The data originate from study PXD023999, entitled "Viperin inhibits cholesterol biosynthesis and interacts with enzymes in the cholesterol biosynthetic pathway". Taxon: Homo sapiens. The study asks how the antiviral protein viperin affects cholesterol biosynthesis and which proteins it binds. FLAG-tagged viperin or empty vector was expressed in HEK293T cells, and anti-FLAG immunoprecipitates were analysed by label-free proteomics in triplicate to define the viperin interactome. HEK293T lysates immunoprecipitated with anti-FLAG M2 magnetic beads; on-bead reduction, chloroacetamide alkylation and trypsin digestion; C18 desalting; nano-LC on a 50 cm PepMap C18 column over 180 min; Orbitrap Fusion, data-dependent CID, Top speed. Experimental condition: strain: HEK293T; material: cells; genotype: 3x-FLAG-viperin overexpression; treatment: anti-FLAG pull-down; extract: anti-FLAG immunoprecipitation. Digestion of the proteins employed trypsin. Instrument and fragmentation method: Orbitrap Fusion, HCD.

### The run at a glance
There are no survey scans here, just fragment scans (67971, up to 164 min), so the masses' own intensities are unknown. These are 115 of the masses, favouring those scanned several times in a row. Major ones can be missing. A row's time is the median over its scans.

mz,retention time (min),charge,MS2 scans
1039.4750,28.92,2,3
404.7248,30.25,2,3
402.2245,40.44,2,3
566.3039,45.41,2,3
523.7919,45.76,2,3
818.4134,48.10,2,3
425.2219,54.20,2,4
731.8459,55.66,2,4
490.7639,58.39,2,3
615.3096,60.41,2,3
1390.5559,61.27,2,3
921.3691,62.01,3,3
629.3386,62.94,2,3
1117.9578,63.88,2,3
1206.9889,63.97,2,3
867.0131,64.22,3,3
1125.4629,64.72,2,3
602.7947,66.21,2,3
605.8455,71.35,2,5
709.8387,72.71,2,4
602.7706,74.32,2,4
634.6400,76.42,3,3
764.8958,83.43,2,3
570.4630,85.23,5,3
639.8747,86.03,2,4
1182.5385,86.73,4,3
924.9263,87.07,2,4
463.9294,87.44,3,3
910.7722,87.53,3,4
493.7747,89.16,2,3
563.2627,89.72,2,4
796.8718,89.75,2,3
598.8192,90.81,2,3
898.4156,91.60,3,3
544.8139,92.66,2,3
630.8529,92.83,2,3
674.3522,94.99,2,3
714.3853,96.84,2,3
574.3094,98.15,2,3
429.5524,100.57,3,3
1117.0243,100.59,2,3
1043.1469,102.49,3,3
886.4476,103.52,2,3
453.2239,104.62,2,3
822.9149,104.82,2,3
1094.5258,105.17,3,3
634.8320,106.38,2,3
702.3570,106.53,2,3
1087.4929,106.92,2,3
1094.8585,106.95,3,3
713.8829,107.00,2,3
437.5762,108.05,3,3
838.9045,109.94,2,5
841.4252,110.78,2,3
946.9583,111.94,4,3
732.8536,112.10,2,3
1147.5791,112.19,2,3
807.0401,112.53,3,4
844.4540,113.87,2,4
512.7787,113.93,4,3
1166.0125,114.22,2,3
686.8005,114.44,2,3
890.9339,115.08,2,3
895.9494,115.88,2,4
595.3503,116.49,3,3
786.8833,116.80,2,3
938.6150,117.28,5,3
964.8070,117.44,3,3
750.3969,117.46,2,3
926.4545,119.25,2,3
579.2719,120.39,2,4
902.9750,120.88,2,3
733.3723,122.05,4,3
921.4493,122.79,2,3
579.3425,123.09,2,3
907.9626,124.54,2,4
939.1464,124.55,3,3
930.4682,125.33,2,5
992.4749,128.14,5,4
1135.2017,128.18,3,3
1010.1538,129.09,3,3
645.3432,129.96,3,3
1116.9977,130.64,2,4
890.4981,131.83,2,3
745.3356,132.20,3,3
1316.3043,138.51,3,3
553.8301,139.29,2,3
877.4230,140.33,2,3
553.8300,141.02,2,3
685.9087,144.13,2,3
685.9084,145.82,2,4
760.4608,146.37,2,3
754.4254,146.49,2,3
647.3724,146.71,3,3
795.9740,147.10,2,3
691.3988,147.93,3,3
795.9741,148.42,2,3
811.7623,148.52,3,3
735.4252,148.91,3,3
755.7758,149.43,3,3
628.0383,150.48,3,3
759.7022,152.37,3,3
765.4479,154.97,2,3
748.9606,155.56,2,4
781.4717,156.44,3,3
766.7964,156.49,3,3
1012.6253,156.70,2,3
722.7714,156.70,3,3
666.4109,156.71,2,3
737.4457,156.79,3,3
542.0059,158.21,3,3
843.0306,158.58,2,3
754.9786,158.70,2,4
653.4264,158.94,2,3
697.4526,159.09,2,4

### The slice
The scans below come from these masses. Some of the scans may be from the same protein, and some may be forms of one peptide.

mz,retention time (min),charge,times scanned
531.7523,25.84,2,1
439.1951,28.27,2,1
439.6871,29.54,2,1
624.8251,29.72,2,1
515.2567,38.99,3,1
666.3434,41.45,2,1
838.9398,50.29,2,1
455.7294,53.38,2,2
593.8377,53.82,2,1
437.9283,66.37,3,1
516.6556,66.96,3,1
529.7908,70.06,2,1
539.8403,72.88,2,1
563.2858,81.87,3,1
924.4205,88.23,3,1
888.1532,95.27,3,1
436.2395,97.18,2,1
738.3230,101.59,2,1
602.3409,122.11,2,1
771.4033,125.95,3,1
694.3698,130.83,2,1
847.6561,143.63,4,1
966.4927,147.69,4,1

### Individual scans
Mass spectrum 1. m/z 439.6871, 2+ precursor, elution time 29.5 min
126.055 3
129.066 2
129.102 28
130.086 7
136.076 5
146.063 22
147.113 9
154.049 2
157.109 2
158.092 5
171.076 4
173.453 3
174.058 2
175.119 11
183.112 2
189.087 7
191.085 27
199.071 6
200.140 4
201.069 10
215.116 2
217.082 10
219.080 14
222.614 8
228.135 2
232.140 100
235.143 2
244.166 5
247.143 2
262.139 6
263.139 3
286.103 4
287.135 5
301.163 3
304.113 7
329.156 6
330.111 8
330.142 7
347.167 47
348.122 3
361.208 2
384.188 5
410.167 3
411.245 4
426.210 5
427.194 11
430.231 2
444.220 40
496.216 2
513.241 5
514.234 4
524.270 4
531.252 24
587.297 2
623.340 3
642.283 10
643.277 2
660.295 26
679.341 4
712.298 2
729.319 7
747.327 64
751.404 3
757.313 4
Top hit: MSESPN[Deamidated]GR
P(correct): 99%
Other contenders: none
From: Lipid droplet-associated hydrolase (LDAH, Q9H6V9)
Annotation: 175.119 y_1, 232.140 y_2, 347.167 y_3, 444.220 y_4, 222.614 y_4(2+), 531.252 y_5, 660.295 y_6, 747.327 y_7, 219.080 b_2, 348.122 b_3, 157.109 y_1-H2O, 158.092 y_1-NH3, 215.116 y_2-NH3, 329.156 y_3-H2O, 330.142 y_3-NH3, 426.210 y_4-H2O, 427.194 y_4-NH3, 513.241 y_5-H2O, 642.283 y_6-H2O, 729.319 y_7-H2O, 201.069 b_2-H2O, 330.111 b_3-H2O, 191.085 a_2, 189.087 SE-CO internal, 199.071 SE-H2O internal, 217.082 SE internal, 286.103 SES-H2O internal, 304.113 SES internal

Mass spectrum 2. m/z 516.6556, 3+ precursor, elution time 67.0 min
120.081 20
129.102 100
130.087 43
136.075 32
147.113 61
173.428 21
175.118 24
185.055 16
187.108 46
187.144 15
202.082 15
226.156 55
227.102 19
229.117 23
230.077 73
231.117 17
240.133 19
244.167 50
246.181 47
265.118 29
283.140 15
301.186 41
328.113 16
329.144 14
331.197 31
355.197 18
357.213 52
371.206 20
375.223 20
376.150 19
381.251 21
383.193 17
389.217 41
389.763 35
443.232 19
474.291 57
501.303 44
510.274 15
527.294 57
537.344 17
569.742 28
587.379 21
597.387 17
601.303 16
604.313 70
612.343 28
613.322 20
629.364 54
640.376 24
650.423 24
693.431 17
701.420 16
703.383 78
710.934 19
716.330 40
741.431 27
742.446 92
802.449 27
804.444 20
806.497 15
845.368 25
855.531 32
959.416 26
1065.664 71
Top hit: KPEKPLILQSLGPK
P(correct): 99%
Other contenders: none
From: CD2-associated protein (CD2AP, Q9Y5K6)
Annotation: 147.113 y_1, 244.167 y_2, 301.186 y_3, 501.303 y_5, 629.364 y_6, 742.446 y_7, 855.531 y_8, 1065.664 y_10, 597.387 y_11(2+), 226.156 b_2, 355.197 b_3, 693.431 b_6, 701.420 b_13(2+), 129.102 y_1-H2O, 130.087 y_1-NH3, 612.343 y_6-NH3

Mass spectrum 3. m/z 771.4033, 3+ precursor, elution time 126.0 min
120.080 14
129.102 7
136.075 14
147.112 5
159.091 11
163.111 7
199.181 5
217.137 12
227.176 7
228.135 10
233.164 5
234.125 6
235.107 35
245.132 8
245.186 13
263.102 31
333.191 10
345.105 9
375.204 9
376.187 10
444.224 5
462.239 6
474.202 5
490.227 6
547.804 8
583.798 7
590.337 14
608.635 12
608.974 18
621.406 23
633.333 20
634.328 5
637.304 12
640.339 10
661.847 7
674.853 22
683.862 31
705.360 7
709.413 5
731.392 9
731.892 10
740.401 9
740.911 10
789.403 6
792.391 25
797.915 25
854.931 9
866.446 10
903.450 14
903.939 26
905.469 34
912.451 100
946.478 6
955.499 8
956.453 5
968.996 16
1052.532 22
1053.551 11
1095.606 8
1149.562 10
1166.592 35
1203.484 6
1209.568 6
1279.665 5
Top hit: no confident match

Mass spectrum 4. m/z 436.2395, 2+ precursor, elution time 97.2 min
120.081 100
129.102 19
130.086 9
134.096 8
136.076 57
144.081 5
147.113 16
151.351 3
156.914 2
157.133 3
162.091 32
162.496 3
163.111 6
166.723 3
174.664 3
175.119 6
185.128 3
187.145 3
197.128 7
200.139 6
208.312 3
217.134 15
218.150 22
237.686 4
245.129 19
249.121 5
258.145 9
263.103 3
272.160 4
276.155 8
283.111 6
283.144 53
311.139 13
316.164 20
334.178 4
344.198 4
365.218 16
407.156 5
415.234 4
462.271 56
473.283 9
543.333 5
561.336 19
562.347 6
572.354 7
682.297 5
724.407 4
Top hit: FYVPFAK
P(correct): 99%
Other contenders: none
From: Lipid droplet-associated hydrolase (LDAH, Q9H6V9)
Annotation: 147.113 y_1, 218.150 y_2, 365.218 y_3, 462.271 y_4, 561.336 y_5, 724.407 y_6, 311.139 b_2, 129.102 y_1-H2O, 130.086 y_1-NH3, 200.139 y_2-H2O, 283.144 a_2, 197.128 VP internal, 217.134 PF-CO internal, 245.129 PF internal, 316.164 PFA internal, 344.198 VPF internal, 415.234 VPFA internal, 120.081 immonium F, 136.076 immonium Y

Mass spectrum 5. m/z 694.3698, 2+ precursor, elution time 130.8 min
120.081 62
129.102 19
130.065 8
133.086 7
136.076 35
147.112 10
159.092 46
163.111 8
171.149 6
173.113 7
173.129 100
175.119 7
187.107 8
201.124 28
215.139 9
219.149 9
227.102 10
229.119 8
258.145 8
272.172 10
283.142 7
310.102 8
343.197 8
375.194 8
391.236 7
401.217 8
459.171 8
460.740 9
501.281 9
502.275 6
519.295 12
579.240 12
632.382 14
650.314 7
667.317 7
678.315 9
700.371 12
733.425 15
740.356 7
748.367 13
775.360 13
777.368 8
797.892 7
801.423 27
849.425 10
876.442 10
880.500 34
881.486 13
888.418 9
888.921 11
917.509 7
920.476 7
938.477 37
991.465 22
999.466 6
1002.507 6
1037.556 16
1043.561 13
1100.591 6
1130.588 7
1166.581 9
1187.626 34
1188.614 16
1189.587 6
Top hit: SIGSYFTLQMLK
P(correct): 99%
Other contenders: none
From: Lipid droplet-associated hydrolase (LDAH, Q9H6V9)
Annotation: 147.112 y_1, 391.236 y_3, 519.295 y_4, 632.382 y_5, 733.425 y_6, 880.500 y_7, 1043.561 y_8, 1130.588 y_9, 1187.626 y_10, 201.124 b_2, 258.145 b_3, 129.102 y_1-H2O, 501.281 y_4-H2O, 502.275 y_4-NH3, 173.129 a_2, 215.139 TL internal, 343.197 TLQ internal, 120.081 immonium F, 136.076 immonium Y

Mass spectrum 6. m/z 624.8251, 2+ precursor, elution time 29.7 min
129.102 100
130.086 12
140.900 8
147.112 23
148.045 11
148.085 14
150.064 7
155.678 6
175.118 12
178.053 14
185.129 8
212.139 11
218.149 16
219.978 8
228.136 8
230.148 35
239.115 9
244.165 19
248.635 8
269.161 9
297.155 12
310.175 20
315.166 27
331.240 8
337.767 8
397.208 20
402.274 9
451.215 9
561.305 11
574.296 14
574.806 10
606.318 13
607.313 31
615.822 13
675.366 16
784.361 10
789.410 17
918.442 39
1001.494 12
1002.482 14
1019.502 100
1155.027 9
Top hit: TKTENSGEALAK
P(correct): 99%
Other contenders: none
From: Thymocyte nuclear protein 1 (THYN1, Q9P016)
Annotation: 147.112 y_1, 218.149 y_2, 331.240 y_3, 402.274 y_4, 675.366 y_7, 789.410 y_8, 918.442 y_9, 1019.502 y_10, 574.296 y_11(2+), 230.148 b_2, 129.102 y_1-H2O, 130.086 y_1-NH3, 451.215 y_9-NH3(2+), 1001.494 y_10-H2O, 1002.482 y_10-NH3, 212.139 b_2-H2O, 615.822 precursor-H2O(2+), 185.129 AL internal

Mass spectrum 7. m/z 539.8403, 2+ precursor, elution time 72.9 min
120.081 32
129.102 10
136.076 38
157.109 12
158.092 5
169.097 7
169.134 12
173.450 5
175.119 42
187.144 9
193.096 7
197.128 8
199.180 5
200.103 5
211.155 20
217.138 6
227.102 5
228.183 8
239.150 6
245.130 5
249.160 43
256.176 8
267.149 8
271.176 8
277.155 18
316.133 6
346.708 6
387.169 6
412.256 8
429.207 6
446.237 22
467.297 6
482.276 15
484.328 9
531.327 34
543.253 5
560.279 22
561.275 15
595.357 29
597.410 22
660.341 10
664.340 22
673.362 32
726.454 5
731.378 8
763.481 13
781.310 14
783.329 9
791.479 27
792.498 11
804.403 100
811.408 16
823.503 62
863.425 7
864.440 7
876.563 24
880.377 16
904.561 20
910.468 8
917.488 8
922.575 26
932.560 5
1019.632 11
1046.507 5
Top hit: RVPELPVIR
P(correct): 99%
Other contenders: none
From: Lipid droplet-associated hydrolase (LDAH, Q9H6V9)
Annotation: 175.119 y_1, 484.328 y_4, 597.410 y_5, 726.454 y_6, 823.503 y_7, 412.256 y_7(2+), 922.575 y_8, 256.176 b_2, 482.276 b_4, 595.357 b_5, 346.708 b_6(2+), 791.479 b_7, 904.561 b_8, 157.109 y_1-H2O, 158.092 y_1-NH3, 271.176 y_2-NH3, 467.297 y_4-NH3, 239.150 b_2-NH3, 228.183 a_2, 763.481 a_7, 876.563 a_8, 531.327 precursor-NH3(2+)
Likely also present: YIMLNPSSR [z=2] - 277.155 b_2, 446.237 y_4, 560.279 y_5, 673.362 y_6, 804.403 y_7, 917.488 y_8

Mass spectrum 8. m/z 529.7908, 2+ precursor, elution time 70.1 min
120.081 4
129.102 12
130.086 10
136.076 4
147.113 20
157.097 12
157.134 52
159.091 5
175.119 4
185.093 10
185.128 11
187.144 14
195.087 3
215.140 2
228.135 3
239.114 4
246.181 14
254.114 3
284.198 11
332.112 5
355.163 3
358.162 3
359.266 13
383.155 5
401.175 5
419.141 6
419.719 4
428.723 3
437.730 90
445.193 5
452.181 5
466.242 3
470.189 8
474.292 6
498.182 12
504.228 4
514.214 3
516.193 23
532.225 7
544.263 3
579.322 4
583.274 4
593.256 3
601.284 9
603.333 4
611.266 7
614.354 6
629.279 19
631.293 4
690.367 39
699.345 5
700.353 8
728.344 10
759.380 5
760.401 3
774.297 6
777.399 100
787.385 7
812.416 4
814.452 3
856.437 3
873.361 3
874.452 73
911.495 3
Top hit: ALPSSEDLVK
P(correct): 99%
Other contenders: none
From: Dynamin-like GTPase OPA1, mitochondrial (OPA1, O60313)
Annotation: 147.113 y_1, 246.181 y_2, 359.266 y_3, 474.292 y_4, 603.333 y_5, 690.367 y_6, 777.399 y_7, 874.452 y_8, 437.730 y_8(2+), 185.128 b_2, 129.102 y_1-H2O, 130.086 y_1-NH3, 856.437 y_8-H2O, 428.723 y_8-H2O(2+), 157.134 a_2, 157.097 PS-CO internal, 185.093 PS internal, 332.112 SED internal, 358.162 EDL internal, 419.141 SSED internal, 445.193 SEDL internal, 516.193 PSSED internal, 629.279 PSSEDL internal

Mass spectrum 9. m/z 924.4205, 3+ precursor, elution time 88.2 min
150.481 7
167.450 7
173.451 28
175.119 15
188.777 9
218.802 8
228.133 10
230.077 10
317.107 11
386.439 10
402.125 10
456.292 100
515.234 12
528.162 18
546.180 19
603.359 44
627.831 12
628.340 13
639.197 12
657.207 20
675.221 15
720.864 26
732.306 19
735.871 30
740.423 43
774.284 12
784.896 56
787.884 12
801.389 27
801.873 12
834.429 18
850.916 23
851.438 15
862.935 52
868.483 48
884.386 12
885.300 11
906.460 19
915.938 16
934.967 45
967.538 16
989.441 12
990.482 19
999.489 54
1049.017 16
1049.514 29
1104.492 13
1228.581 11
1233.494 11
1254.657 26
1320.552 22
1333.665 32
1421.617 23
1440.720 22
Top hit: SGGDGGDEVEGSGVGAGEGETVQHFPLAR
P(correct): 99%
Other contenders: none
From: Zinc finger and BTB domain-containing protein 10 (ZBTB10, Q96DT7)
Annotation: 175.119 y_1, 456.292 y_4, 603.359 y_5, 740.423 y_6, 868.483 y_7, 967.538 y_8, 1254.657 y_11, 627.831 y_11(2+), 1440.720 y_13, 720.864 y_13(2+), 784.896 y_15(2+), 834.429 y_16(2+), 862.935 y_17(2+), 906.460 y_18(2+), 934.967 y_19(2+), 999.489 y_20(2+), 1049.017 y_21(2+), 317.107 b_4, 546.180 b_7, 675.221 b_8, 774.284 b_9, 851.438 y_7-NH3, 990.482 y_20-H2O(2+), 528.162 b_7-H2O, 657.207 b_8-H2O, 228.133 VQ internal, 230.077 GGD internal, 1049.514 y_21(2+) iso1

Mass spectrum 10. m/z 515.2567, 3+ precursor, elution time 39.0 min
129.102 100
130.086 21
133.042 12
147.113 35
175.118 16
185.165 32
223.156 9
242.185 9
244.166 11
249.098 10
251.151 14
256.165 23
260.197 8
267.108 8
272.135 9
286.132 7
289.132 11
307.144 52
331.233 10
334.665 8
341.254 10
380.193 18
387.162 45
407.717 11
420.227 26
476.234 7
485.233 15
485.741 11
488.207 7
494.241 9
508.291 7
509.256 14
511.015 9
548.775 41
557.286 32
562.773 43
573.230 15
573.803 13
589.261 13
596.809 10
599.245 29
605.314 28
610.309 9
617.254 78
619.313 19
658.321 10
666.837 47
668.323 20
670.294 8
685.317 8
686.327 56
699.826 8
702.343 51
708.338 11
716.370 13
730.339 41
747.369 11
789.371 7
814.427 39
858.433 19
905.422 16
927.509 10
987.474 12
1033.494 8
Top hit: RDDETIKEHLC[Carbamidomethyl]K
P(correct): 99%
Other contenders: none
From: Lipid droplet-associated hydrolase (LDAH, Q9H6V9)
Annotation: 147.113 y_1, 307.144 y_2, 420.227 y_3, 557.286 y_4, 686.327 y_5, 814.427 y_6, 407.717 y_6(2+), 927.509 y_7, 272.135 b_2, 387.162 b_3, 617.254 b_5, 730.339 b_6, 858.433 b_7, 987.474 b_8, 494.241 b_8(2+), 562.773 b_9(2+), 619.313 b_10(2+), 129.102 y_1-H2O, 130.086 y_1-NH3, 289.132 y_2-H2O, 668.323 y_5-H2O, 334.665 y_5-H2O(2+), 599.245 b_5-H2O, 485.233 b_8-H2O(2+), 610.309 b_10-H2O(2+), 589.261 a_5, 702.343 a_6, 509.256 precursor-H2O(3+), 223.156 HL-CO internal, 242.185 IK internal, 249.098 EH-H2O internal, 251.151 HL internal, 267.108 EH internal, 380.193 EHL internal, 508.291 IKEH internal, 133.042 immonium C(cam)

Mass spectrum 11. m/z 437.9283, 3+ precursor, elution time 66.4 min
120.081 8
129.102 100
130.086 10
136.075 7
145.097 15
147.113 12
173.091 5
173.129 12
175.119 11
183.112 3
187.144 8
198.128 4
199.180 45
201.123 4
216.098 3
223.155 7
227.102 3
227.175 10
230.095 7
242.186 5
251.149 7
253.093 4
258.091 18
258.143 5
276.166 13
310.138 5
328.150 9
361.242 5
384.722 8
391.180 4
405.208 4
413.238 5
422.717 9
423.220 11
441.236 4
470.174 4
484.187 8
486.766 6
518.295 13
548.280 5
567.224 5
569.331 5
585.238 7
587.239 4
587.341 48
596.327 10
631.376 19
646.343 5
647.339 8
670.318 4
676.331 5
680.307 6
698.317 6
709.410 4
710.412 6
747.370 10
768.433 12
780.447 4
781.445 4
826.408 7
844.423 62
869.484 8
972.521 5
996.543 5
Top hit: LLLKPC[Carbamidomethyl]PETIK
P(correct): 99%
Other contenders: none
From: Lipid droplet-associated hydrolase (LDAH, Q9H6V9)
Annotation: 147.113 y_1, 361.242 y_3, 587.341 y_5, 747.370 y_6, 844.423 y_7, 422.717 y_7(2+), 972.521 y_8, 486.766 y_8(2+), 227.175 b_2, 129.102 y_1-H2O, 130.086 y_1-NH3, 242.186 y_2-H2O, 569.331 y_5-H2O, 826.408 y_7-H2O, 199.180 a_2, 310.138 PET-H2O internal, 328.150 PET internal, 441.236 PETI internal, 484.187 PC[Carbamidomethyl]PE internal, 585.238 PC[Carbamidomethyl]PET internal, 698.317 PC[Carbamidomethyl]PETI internal

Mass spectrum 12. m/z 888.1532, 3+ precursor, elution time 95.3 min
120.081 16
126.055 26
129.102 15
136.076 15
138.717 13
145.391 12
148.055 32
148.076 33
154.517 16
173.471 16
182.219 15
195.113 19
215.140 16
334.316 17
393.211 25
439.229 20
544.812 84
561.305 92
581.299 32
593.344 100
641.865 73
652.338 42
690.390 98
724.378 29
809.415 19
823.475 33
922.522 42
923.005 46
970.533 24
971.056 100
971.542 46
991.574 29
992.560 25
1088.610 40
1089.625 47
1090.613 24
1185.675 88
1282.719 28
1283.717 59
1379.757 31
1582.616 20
Top hit: GAPAAAAAAAPPPTPAPPPPPAPVAAAAPAR
P(correct): 90%
Other contenders: none
From: Sterile alpha motif domain-containing protein 1 (SAMD1, Q6SPF0)
Annotation: 823.475 y_9, 991.574 y_11, 1088.610 y_12, 544.812 y_12(2+), 1185.675 y_13, 593.344 y_13(2+), 1282.719 y_14, 641.865 y_14(2+), 1379.757 y_15, 690.390 y_15(2+), 970.533 y_21(2+), 439.229 b_6, 581.299 b_8, 652.338 b_9, 195.113 PP internal, 393.211 PPPT internal, 561.305 PPPTPA internal

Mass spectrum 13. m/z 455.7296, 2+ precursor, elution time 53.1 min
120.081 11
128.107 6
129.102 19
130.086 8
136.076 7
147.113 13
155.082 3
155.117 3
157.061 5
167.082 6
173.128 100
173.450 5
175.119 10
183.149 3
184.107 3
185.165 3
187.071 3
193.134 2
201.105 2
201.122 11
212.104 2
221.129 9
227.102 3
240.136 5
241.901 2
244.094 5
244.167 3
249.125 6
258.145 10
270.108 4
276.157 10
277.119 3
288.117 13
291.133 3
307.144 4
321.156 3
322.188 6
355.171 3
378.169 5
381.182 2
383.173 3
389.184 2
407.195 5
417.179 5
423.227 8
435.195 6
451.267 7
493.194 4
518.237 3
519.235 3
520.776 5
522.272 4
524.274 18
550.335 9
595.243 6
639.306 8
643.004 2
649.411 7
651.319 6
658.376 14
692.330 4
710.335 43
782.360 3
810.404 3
Top hit: TVADTFEK
P(correct): 99%
Other contenders: none
From: Mitochondrial dynamics protein MIEF1 (MIEF1, Q9NQG6)
Annotation: 147.113 y_1, 276.157 y_2, 423.227 y_3, 524.274 y_4, 639.306 y_5, 710.335 y_6, 201.122 b_2, 129.102 y_1-H2O, 130.086 y_1-NH3, 258.145 y_2-H2O, 692.330 y_6-H2O, 173.128 a_2, 244.167 a_3, 187.071 AD internal, 221.129 TF-CO internal, 249.125 TF internal, 277.119 FE internal, 378.169 TFE internal, 493.194 DTFE internal, 120.081 immonium F

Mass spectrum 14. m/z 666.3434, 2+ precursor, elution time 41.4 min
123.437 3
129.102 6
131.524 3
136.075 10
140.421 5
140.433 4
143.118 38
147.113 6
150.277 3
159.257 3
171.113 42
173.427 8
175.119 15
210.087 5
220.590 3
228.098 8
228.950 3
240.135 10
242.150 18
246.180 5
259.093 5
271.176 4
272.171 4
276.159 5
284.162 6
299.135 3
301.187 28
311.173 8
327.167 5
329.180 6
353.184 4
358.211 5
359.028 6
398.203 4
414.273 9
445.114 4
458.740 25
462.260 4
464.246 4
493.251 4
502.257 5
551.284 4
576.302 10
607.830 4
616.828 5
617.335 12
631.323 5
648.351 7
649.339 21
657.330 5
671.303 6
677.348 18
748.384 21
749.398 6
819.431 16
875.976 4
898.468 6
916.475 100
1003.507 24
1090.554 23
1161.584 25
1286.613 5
Top hit: AVASSPAATNSEVK
P(correct): 99%
Other contenders: none
From: Calmodulin-regulated spectrin-associated protein 3 (CAMSAP3, Q9P1Y5)
Annotation: 147.113 y_1, 246.180 y_2, 462.260 y_4, 576.302 y_5, 677.348 y_6, 748.384 y_7, 819.431 y_8, 916.475 y_9, 458.740 y_9(2+), 1003.507 y_10, 502.257 y_10(2+), 1090.554 y_11, 1161.584 y_12, 171.113 b_2, 242.150 b_3, 329.180 b_4, 129.102 y_1-H2O, 898.468 y_9-H2O, 493.251 y_10-H2O(2+), 311.173 b_4-H2O, 398.203 b_5-H2O, 143.118 a_2, 301.187 a_4, 657.330 precursor-H2O(2+), 240.135 PAA internal, 327.167 SPAA internal

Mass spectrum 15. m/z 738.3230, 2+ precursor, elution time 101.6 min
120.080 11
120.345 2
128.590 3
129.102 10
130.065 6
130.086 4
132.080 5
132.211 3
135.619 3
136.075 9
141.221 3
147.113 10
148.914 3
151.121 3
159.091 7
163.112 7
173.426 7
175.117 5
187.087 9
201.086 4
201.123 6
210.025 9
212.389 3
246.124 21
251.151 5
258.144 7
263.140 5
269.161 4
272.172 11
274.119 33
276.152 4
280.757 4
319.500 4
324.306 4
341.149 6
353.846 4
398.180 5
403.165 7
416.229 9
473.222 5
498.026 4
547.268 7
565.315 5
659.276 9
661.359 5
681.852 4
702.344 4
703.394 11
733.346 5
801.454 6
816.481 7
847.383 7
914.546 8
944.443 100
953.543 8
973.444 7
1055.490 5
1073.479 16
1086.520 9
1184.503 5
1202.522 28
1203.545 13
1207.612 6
Top hit: SWEEPNWMGSPR
P(correct): 99%
Other contenders: none
From: Mitochondrial dynamics protein MIEF1 (MIEF1, Q9NQG6)
Annotation: 175.117 y_1, 272.172 y_2, 416.229 y_4, 547.268 y_5, 733.346 y_6, 847.383 y_7, 944.443 y_8, 1073.479 y_9, 1202.522 y_10, 274.119 b_2, 403.165 b_3, 1055.490 y_9-H2O, 1184.503 y_10-H2O, 246.124 a_2, 341.149 EPN internal, 398.180 PNW internal, 159.091 immonium W

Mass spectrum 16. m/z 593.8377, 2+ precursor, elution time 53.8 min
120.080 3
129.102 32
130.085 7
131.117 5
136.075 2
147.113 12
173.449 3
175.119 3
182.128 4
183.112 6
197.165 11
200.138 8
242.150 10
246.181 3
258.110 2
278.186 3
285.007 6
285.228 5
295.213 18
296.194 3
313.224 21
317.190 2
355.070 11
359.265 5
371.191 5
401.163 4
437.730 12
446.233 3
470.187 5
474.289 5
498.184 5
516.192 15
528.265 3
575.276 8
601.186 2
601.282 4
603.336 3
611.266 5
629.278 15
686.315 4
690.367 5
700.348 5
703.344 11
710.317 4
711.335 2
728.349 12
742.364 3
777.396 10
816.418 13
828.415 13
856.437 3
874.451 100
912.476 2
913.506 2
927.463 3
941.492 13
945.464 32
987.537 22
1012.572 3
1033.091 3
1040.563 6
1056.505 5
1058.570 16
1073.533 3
Relative to scan 8, the neutral mass is about 128.09 Da heavier. Recurring here: scan 8's y_2, y_3, y_4, y_5, y_6, y_7, y_8 and y_8(2+). Shifted by that mass: that scan's b_2 to 313.224 (b_3 here).
Top hit: KALPSSEDLVK
P(correct): 99%
Other contenders: none
From: Dynamin-like GTPase OPA1, mitochondrial (OPA1, O60313)
Annotation: 147.113 y_1, 246.181 y_2, 359.265 y_3, 474.289 y_4, 603.336 y_5, 690.367 y_6, 777.396 y_7, 874.451 y_8, 437.730 y_8(2+), 987.537 y_9, 1058.570 y_10, 200.138 b_2, 313.224 b_3, 828.415 b_8, 941.492 b_9, 1040.563 b_10, 129.102 y_1-H2O, 130.085 y_1-NH3, 856.437 y_8-H2O, 182.128 b_2-H2O, 183.112 b_2-NH3, 295.213 b_3-H2O, 296.194 b_3-NH3, 285.228 a_3, 1012.572 a_10, 516.192 PSSED internal, 629.278 PSSEDL internal

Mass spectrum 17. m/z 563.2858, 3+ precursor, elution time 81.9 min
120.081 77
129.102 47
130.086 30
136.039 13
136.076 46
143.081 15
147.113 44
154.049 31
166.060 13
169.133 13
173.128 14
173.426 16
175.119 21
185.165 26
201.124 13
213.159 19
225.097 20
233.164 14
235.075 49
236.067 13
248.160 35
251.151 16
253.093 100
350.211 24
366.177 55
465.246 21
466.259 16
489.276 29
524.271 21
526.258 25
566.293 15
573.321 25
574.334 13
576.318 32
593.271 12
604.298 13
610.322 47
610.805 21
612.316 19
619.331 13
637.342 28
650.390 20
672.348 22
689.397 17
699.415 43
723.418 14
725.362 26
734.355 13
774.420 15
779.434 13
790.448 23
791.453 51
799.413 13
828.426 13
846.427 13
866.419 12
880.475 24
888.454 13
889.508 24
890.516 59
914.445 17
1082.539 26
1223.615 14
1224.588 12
Top hit: DHLVTAYNHLFETK
P(correct): 99%
Other contenders: none
From: Peptidyl-prolyl cis-trans isomerase FKBP3 (FKBP3, Q00688)
Annotation: 147.113 y_1, 248.160 y_2, 524.271 y_4, 774.420 y_6, 888.454 y_7, 1223.615 y_10, 612.316 y_10(2+), 253.093 b_2, 366.177 b_3, 465.246 b_4, 566.293 b_5, 637.342 b_6, 914.445 b_8, 526.258 b_9(2+), 129.102 y_1-H2O, 130.086 y_1-NH3, 619.331 b_6-H2O, 225.097 a_2, 120.081 immonium F, 136.076 immonium Y

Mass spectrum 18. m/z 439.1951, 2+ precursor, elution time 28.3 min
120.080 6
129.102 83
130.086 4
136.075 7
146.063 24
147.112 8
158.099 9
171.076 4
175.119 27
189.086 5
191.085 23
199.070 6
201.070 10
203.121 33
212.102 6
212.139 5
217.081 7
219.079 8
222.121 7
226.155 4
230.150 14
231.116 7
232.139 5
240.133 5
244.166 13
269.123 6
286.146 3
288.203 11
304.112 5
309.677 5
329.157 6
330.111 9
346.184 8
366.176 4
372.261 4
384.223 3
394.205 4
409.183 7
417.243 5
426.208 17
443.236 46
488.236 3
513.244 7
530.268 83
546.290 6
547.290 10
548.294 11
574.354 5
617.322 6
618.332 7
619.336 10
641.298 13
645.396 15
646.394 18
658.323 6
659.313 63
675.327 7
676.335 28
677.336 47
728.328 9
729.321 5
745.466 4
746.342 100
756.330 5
Compared with scan 1, the neutral mass is about 0.98 Da lighter. Shared peaks include that scan's b_2, y_1 and y_2. Moved by the same mass, divided by the ion's charge: scan 1's y_3 to 346.184, y_4 to 443.236, y_4(2+) to 222.121, y_5 to 530.268, y_6 to 659.313.
Top hit: MSESPNGR
P(correct): 99%
Other contenders: none
From: Lipid droplet-associated hydrolase (LDAH, Q9H6V9)
Annotation: 175.119 y_1, 232.139 y_2, 346.184 y_3, 443.236 y_4, 222.121 y_4(2+), 530.268 y_5, 659.313 y_6, 746.342 y_7, 219.079 b_2, 329.157 y_3-NH3, 426.208 y_4-NH3, 513.244 y_5-NH3, 641.298 y_6-H2O, 728.328 y_7-H2O, 729.321 y_7-NH3, 201.070 b_2-H2O, 330.111 b_3-H2O, 191.085 a_2, 189.086 SE-CO internal, 199.070 SE-H2O internal, 212.102 PN internal, 217.081 SE internal, 269.123 PNG internal, 304.112 SES internal

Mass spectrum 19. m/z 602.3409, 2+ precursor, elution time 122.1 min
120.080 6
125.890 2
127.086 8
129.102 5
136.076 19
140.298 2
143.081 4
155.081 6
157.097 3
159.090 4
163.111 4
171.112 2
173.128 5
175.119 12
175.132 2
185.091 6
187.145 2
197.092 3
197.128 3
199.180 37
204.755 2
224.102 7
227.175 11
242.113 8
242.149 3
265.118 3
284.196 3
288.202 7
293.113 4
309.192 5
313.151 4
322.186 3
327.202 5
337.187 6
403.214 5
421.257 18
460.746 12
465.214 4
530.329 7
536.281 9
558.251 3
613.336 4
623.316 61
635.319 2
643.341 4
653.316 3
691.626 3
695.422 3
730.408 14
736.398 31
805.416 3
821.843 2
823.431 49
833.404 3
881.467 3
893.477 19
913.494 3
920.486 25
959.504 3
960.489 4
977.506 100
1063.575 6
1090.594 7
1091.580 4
Top hit: unassigned

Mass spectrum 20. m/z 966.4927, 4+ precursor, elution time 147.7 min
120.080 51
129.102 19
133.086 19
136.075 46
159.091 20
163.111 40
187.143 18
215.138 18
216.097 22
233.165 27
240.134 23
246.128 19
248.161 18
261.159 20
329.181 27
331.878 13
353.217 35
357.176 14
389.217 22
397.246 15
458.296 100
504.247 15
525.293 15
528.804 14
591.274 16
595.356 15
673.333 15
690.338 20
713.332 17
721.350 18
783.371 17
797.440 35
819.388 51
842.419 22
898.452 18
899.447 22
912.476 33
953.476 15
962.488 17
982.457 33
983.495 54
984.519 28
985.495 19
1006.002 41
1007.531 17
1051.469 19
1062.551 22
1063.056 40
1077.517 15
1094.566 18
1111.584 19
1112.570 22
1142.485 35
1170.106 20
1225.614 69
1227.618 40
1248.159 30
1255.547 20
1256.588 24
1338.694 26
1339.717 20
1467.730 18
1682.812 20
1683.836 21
Top hit: no reliable match

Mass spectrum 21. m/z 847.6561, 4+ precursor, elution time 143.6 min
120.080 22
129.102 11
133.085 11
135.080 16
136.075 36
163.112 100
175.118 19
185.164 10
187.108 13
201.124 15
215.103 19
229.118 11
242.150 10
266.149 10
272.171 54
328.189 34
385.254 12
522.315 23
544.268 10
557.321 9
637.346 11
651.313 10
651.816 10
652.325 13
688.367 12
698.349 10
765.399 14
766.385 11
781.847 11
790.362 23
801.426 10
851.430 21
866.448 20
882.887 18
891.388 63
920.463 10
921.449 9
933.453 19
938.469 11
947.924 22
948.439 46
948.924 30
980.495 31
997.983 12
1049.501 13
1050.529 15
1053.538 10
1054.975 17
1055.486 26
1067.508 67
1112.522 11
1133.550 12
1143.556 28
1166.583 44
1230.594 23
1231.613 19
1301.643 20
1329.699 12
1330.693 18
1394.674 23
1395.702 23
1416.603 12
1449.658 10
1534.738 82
Top hit: KSLIDMYSEVLDVLSDYDASYNTQDHLPR
P(correct): 99%
Other contenders: none
From: Dynamin-like GTPase OPA1, mitochondrial (OPA1, O60313)
Annotation: 175.118 y_1, 272.171 y_2, 385.254 y_3, 522.315 y_4, 637.346 y_5, 765.399 y_6, 866.448 y_7, 980.495 y_8, 1143.556 y_9, 1230.594 y_10, 1301.643 y_11, 651.313 y_11(2+), 790.362 y_13(2+), 891.388 y_15(2+), 947.924 y_16(2+), 1054.975 y_18(2+), 557.321 b_5, 688.367 b_6, 851.430 b_7, 938.469 b_8, 1067.508 b_9, 1166.583 b_10, 1394.674 b_12, 781.847 y_13-NH3(2+), 882.887 y_15-NH3(2+), 920.463 b_8-H2O, 921.449 b_8-NH3, 1049.501 b_9-H2O, 187.108 DV-CO internal, 201.124 SL internal, 215.103 DV internal, 229.118 ID internal, 328.189 VLD internal, 136.075 immonium Y, 651.816 y_11(2+) iso1, 1055.486 y_18(2+) iso1

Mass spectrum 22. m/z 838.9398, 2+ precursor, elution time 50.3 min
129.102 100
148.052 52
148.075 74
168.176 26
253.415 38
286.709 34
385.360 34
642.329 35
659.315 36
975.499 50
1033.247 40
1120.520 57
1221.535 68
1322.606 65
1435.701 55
Top hit: KILTTSEDSNAQEIK
P(correct): 90%
Other contenders: none
From: Lipid droplet-associated hydrolase (LDAH, Q9H6V9)
Annotation: 1120.520 y_10, 1322.606 y_12, 1435.701 y_13, 975.499 b_9, 129.102 y_1-H2O

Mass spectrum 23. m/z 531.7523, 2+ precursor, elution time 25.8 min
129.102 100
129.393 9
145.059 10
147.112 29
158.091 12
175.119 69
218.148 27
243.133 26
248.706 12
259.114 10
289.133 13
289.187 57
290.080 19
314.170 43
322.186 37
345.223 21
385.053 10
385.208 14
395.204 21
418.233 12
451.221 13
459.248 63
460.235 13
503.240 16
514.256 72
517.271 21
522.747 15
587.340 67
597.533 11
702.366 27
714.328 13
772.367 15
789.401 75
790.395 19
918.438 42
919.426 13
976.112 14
Top hit: GSESDKHFR
P(correct): 99%
Other contenders: none
From: Dynamin-like GTPase OPA1, mitochondrial (OPA1, O60313)
Annotation: 175.119 y_1, 322.186 y_2, 459.248 y_3, 587.340 y_4, 702.366 y_5, 789.401 y_6, 395.204 y_6(2+), 918.438 y_7, 503.240 y_8(2+), 145.059 b_2, 158.091 y_1-NH3, 772.367 y_6-NH3, 522.747 precursor-H2O(2+)

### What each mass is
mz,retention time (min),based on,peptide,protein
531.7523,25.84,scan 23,GSESDKHFR,OPA1
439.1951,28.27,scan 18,MSESPNGR,LDAH
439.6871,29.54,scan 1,MSESPN[Deamidated]GR,LDAH
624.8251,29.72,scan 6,TKTENSGEALAK,THYN1
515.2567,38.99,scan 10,RDDETIKEHLC[Carbamidomethyl]K,LDAH
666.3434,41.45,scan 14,AVASSPAATNSEVK,CAMSAP3
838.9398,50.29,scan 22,KILTTSEDSNAQEIK,LDAH
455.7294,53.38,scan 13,TVADTFEK,MIEF1
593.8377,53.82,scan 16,KALPSSEDLVK,OPA1
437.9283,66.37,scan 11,LLLKPC[Carbamidomethyl]PETIK,LDAH
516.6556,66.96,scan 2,KPEKPLILQSLGPK,CD2AP
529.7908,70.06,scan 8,ALPSSEDLVK,OPA1
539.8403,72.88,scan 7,RVPELPVIR,LDAH
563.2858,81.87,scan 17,DHLVTAYNHLFETK,FKBP3
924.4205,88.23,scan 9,SGGDGGDEVEGSGVGAGEGETVQHFPLAR,ZBTB10
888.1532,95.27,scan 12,GAPAAAAAAAPPPTPAPPPPPAPVAAAAPAR,SAMD1
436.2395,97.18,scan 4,FYVPFAK,LDAH
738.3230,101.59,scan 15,SWEEPNWMGSPR,MIEF1
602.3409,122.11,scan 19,unlabelled,-
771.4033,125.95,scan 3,unlabelled,-
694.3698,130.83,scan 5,SIGSYFTLQMLK,LDAH
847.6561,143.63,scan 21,KSLIDMYSEVLDVLSDYDASYNTQDHLPR,OPA1
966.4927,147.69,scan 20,unlabelled,-

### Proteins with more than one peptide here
- Scans 1, 4, 5, 7, 10, 11, 18 and 22: 7 peptides of Lipid droplet-associated hydrolase (LDAH, Q9H6V9). These scans cover residues 59-65, 93-107, 139-159, 170-177, 196-206 and 251-262 of its 325 residues.
- Scans 8, 16, 21 and 23: 4 peptides of Dynamin-like GTPase OPA1, mitochondrial (OPA1, O60313). These scans cover residues 154-164, 199-207 and 262-290 of its 960 residues.
- Scans 13 and 15: 2 peptides of Mitochondrial dynamics protein MIEF1 (MIEF1, Q9NQG6). These scans cover residues 70-81 and 261-268 of its 463 residues.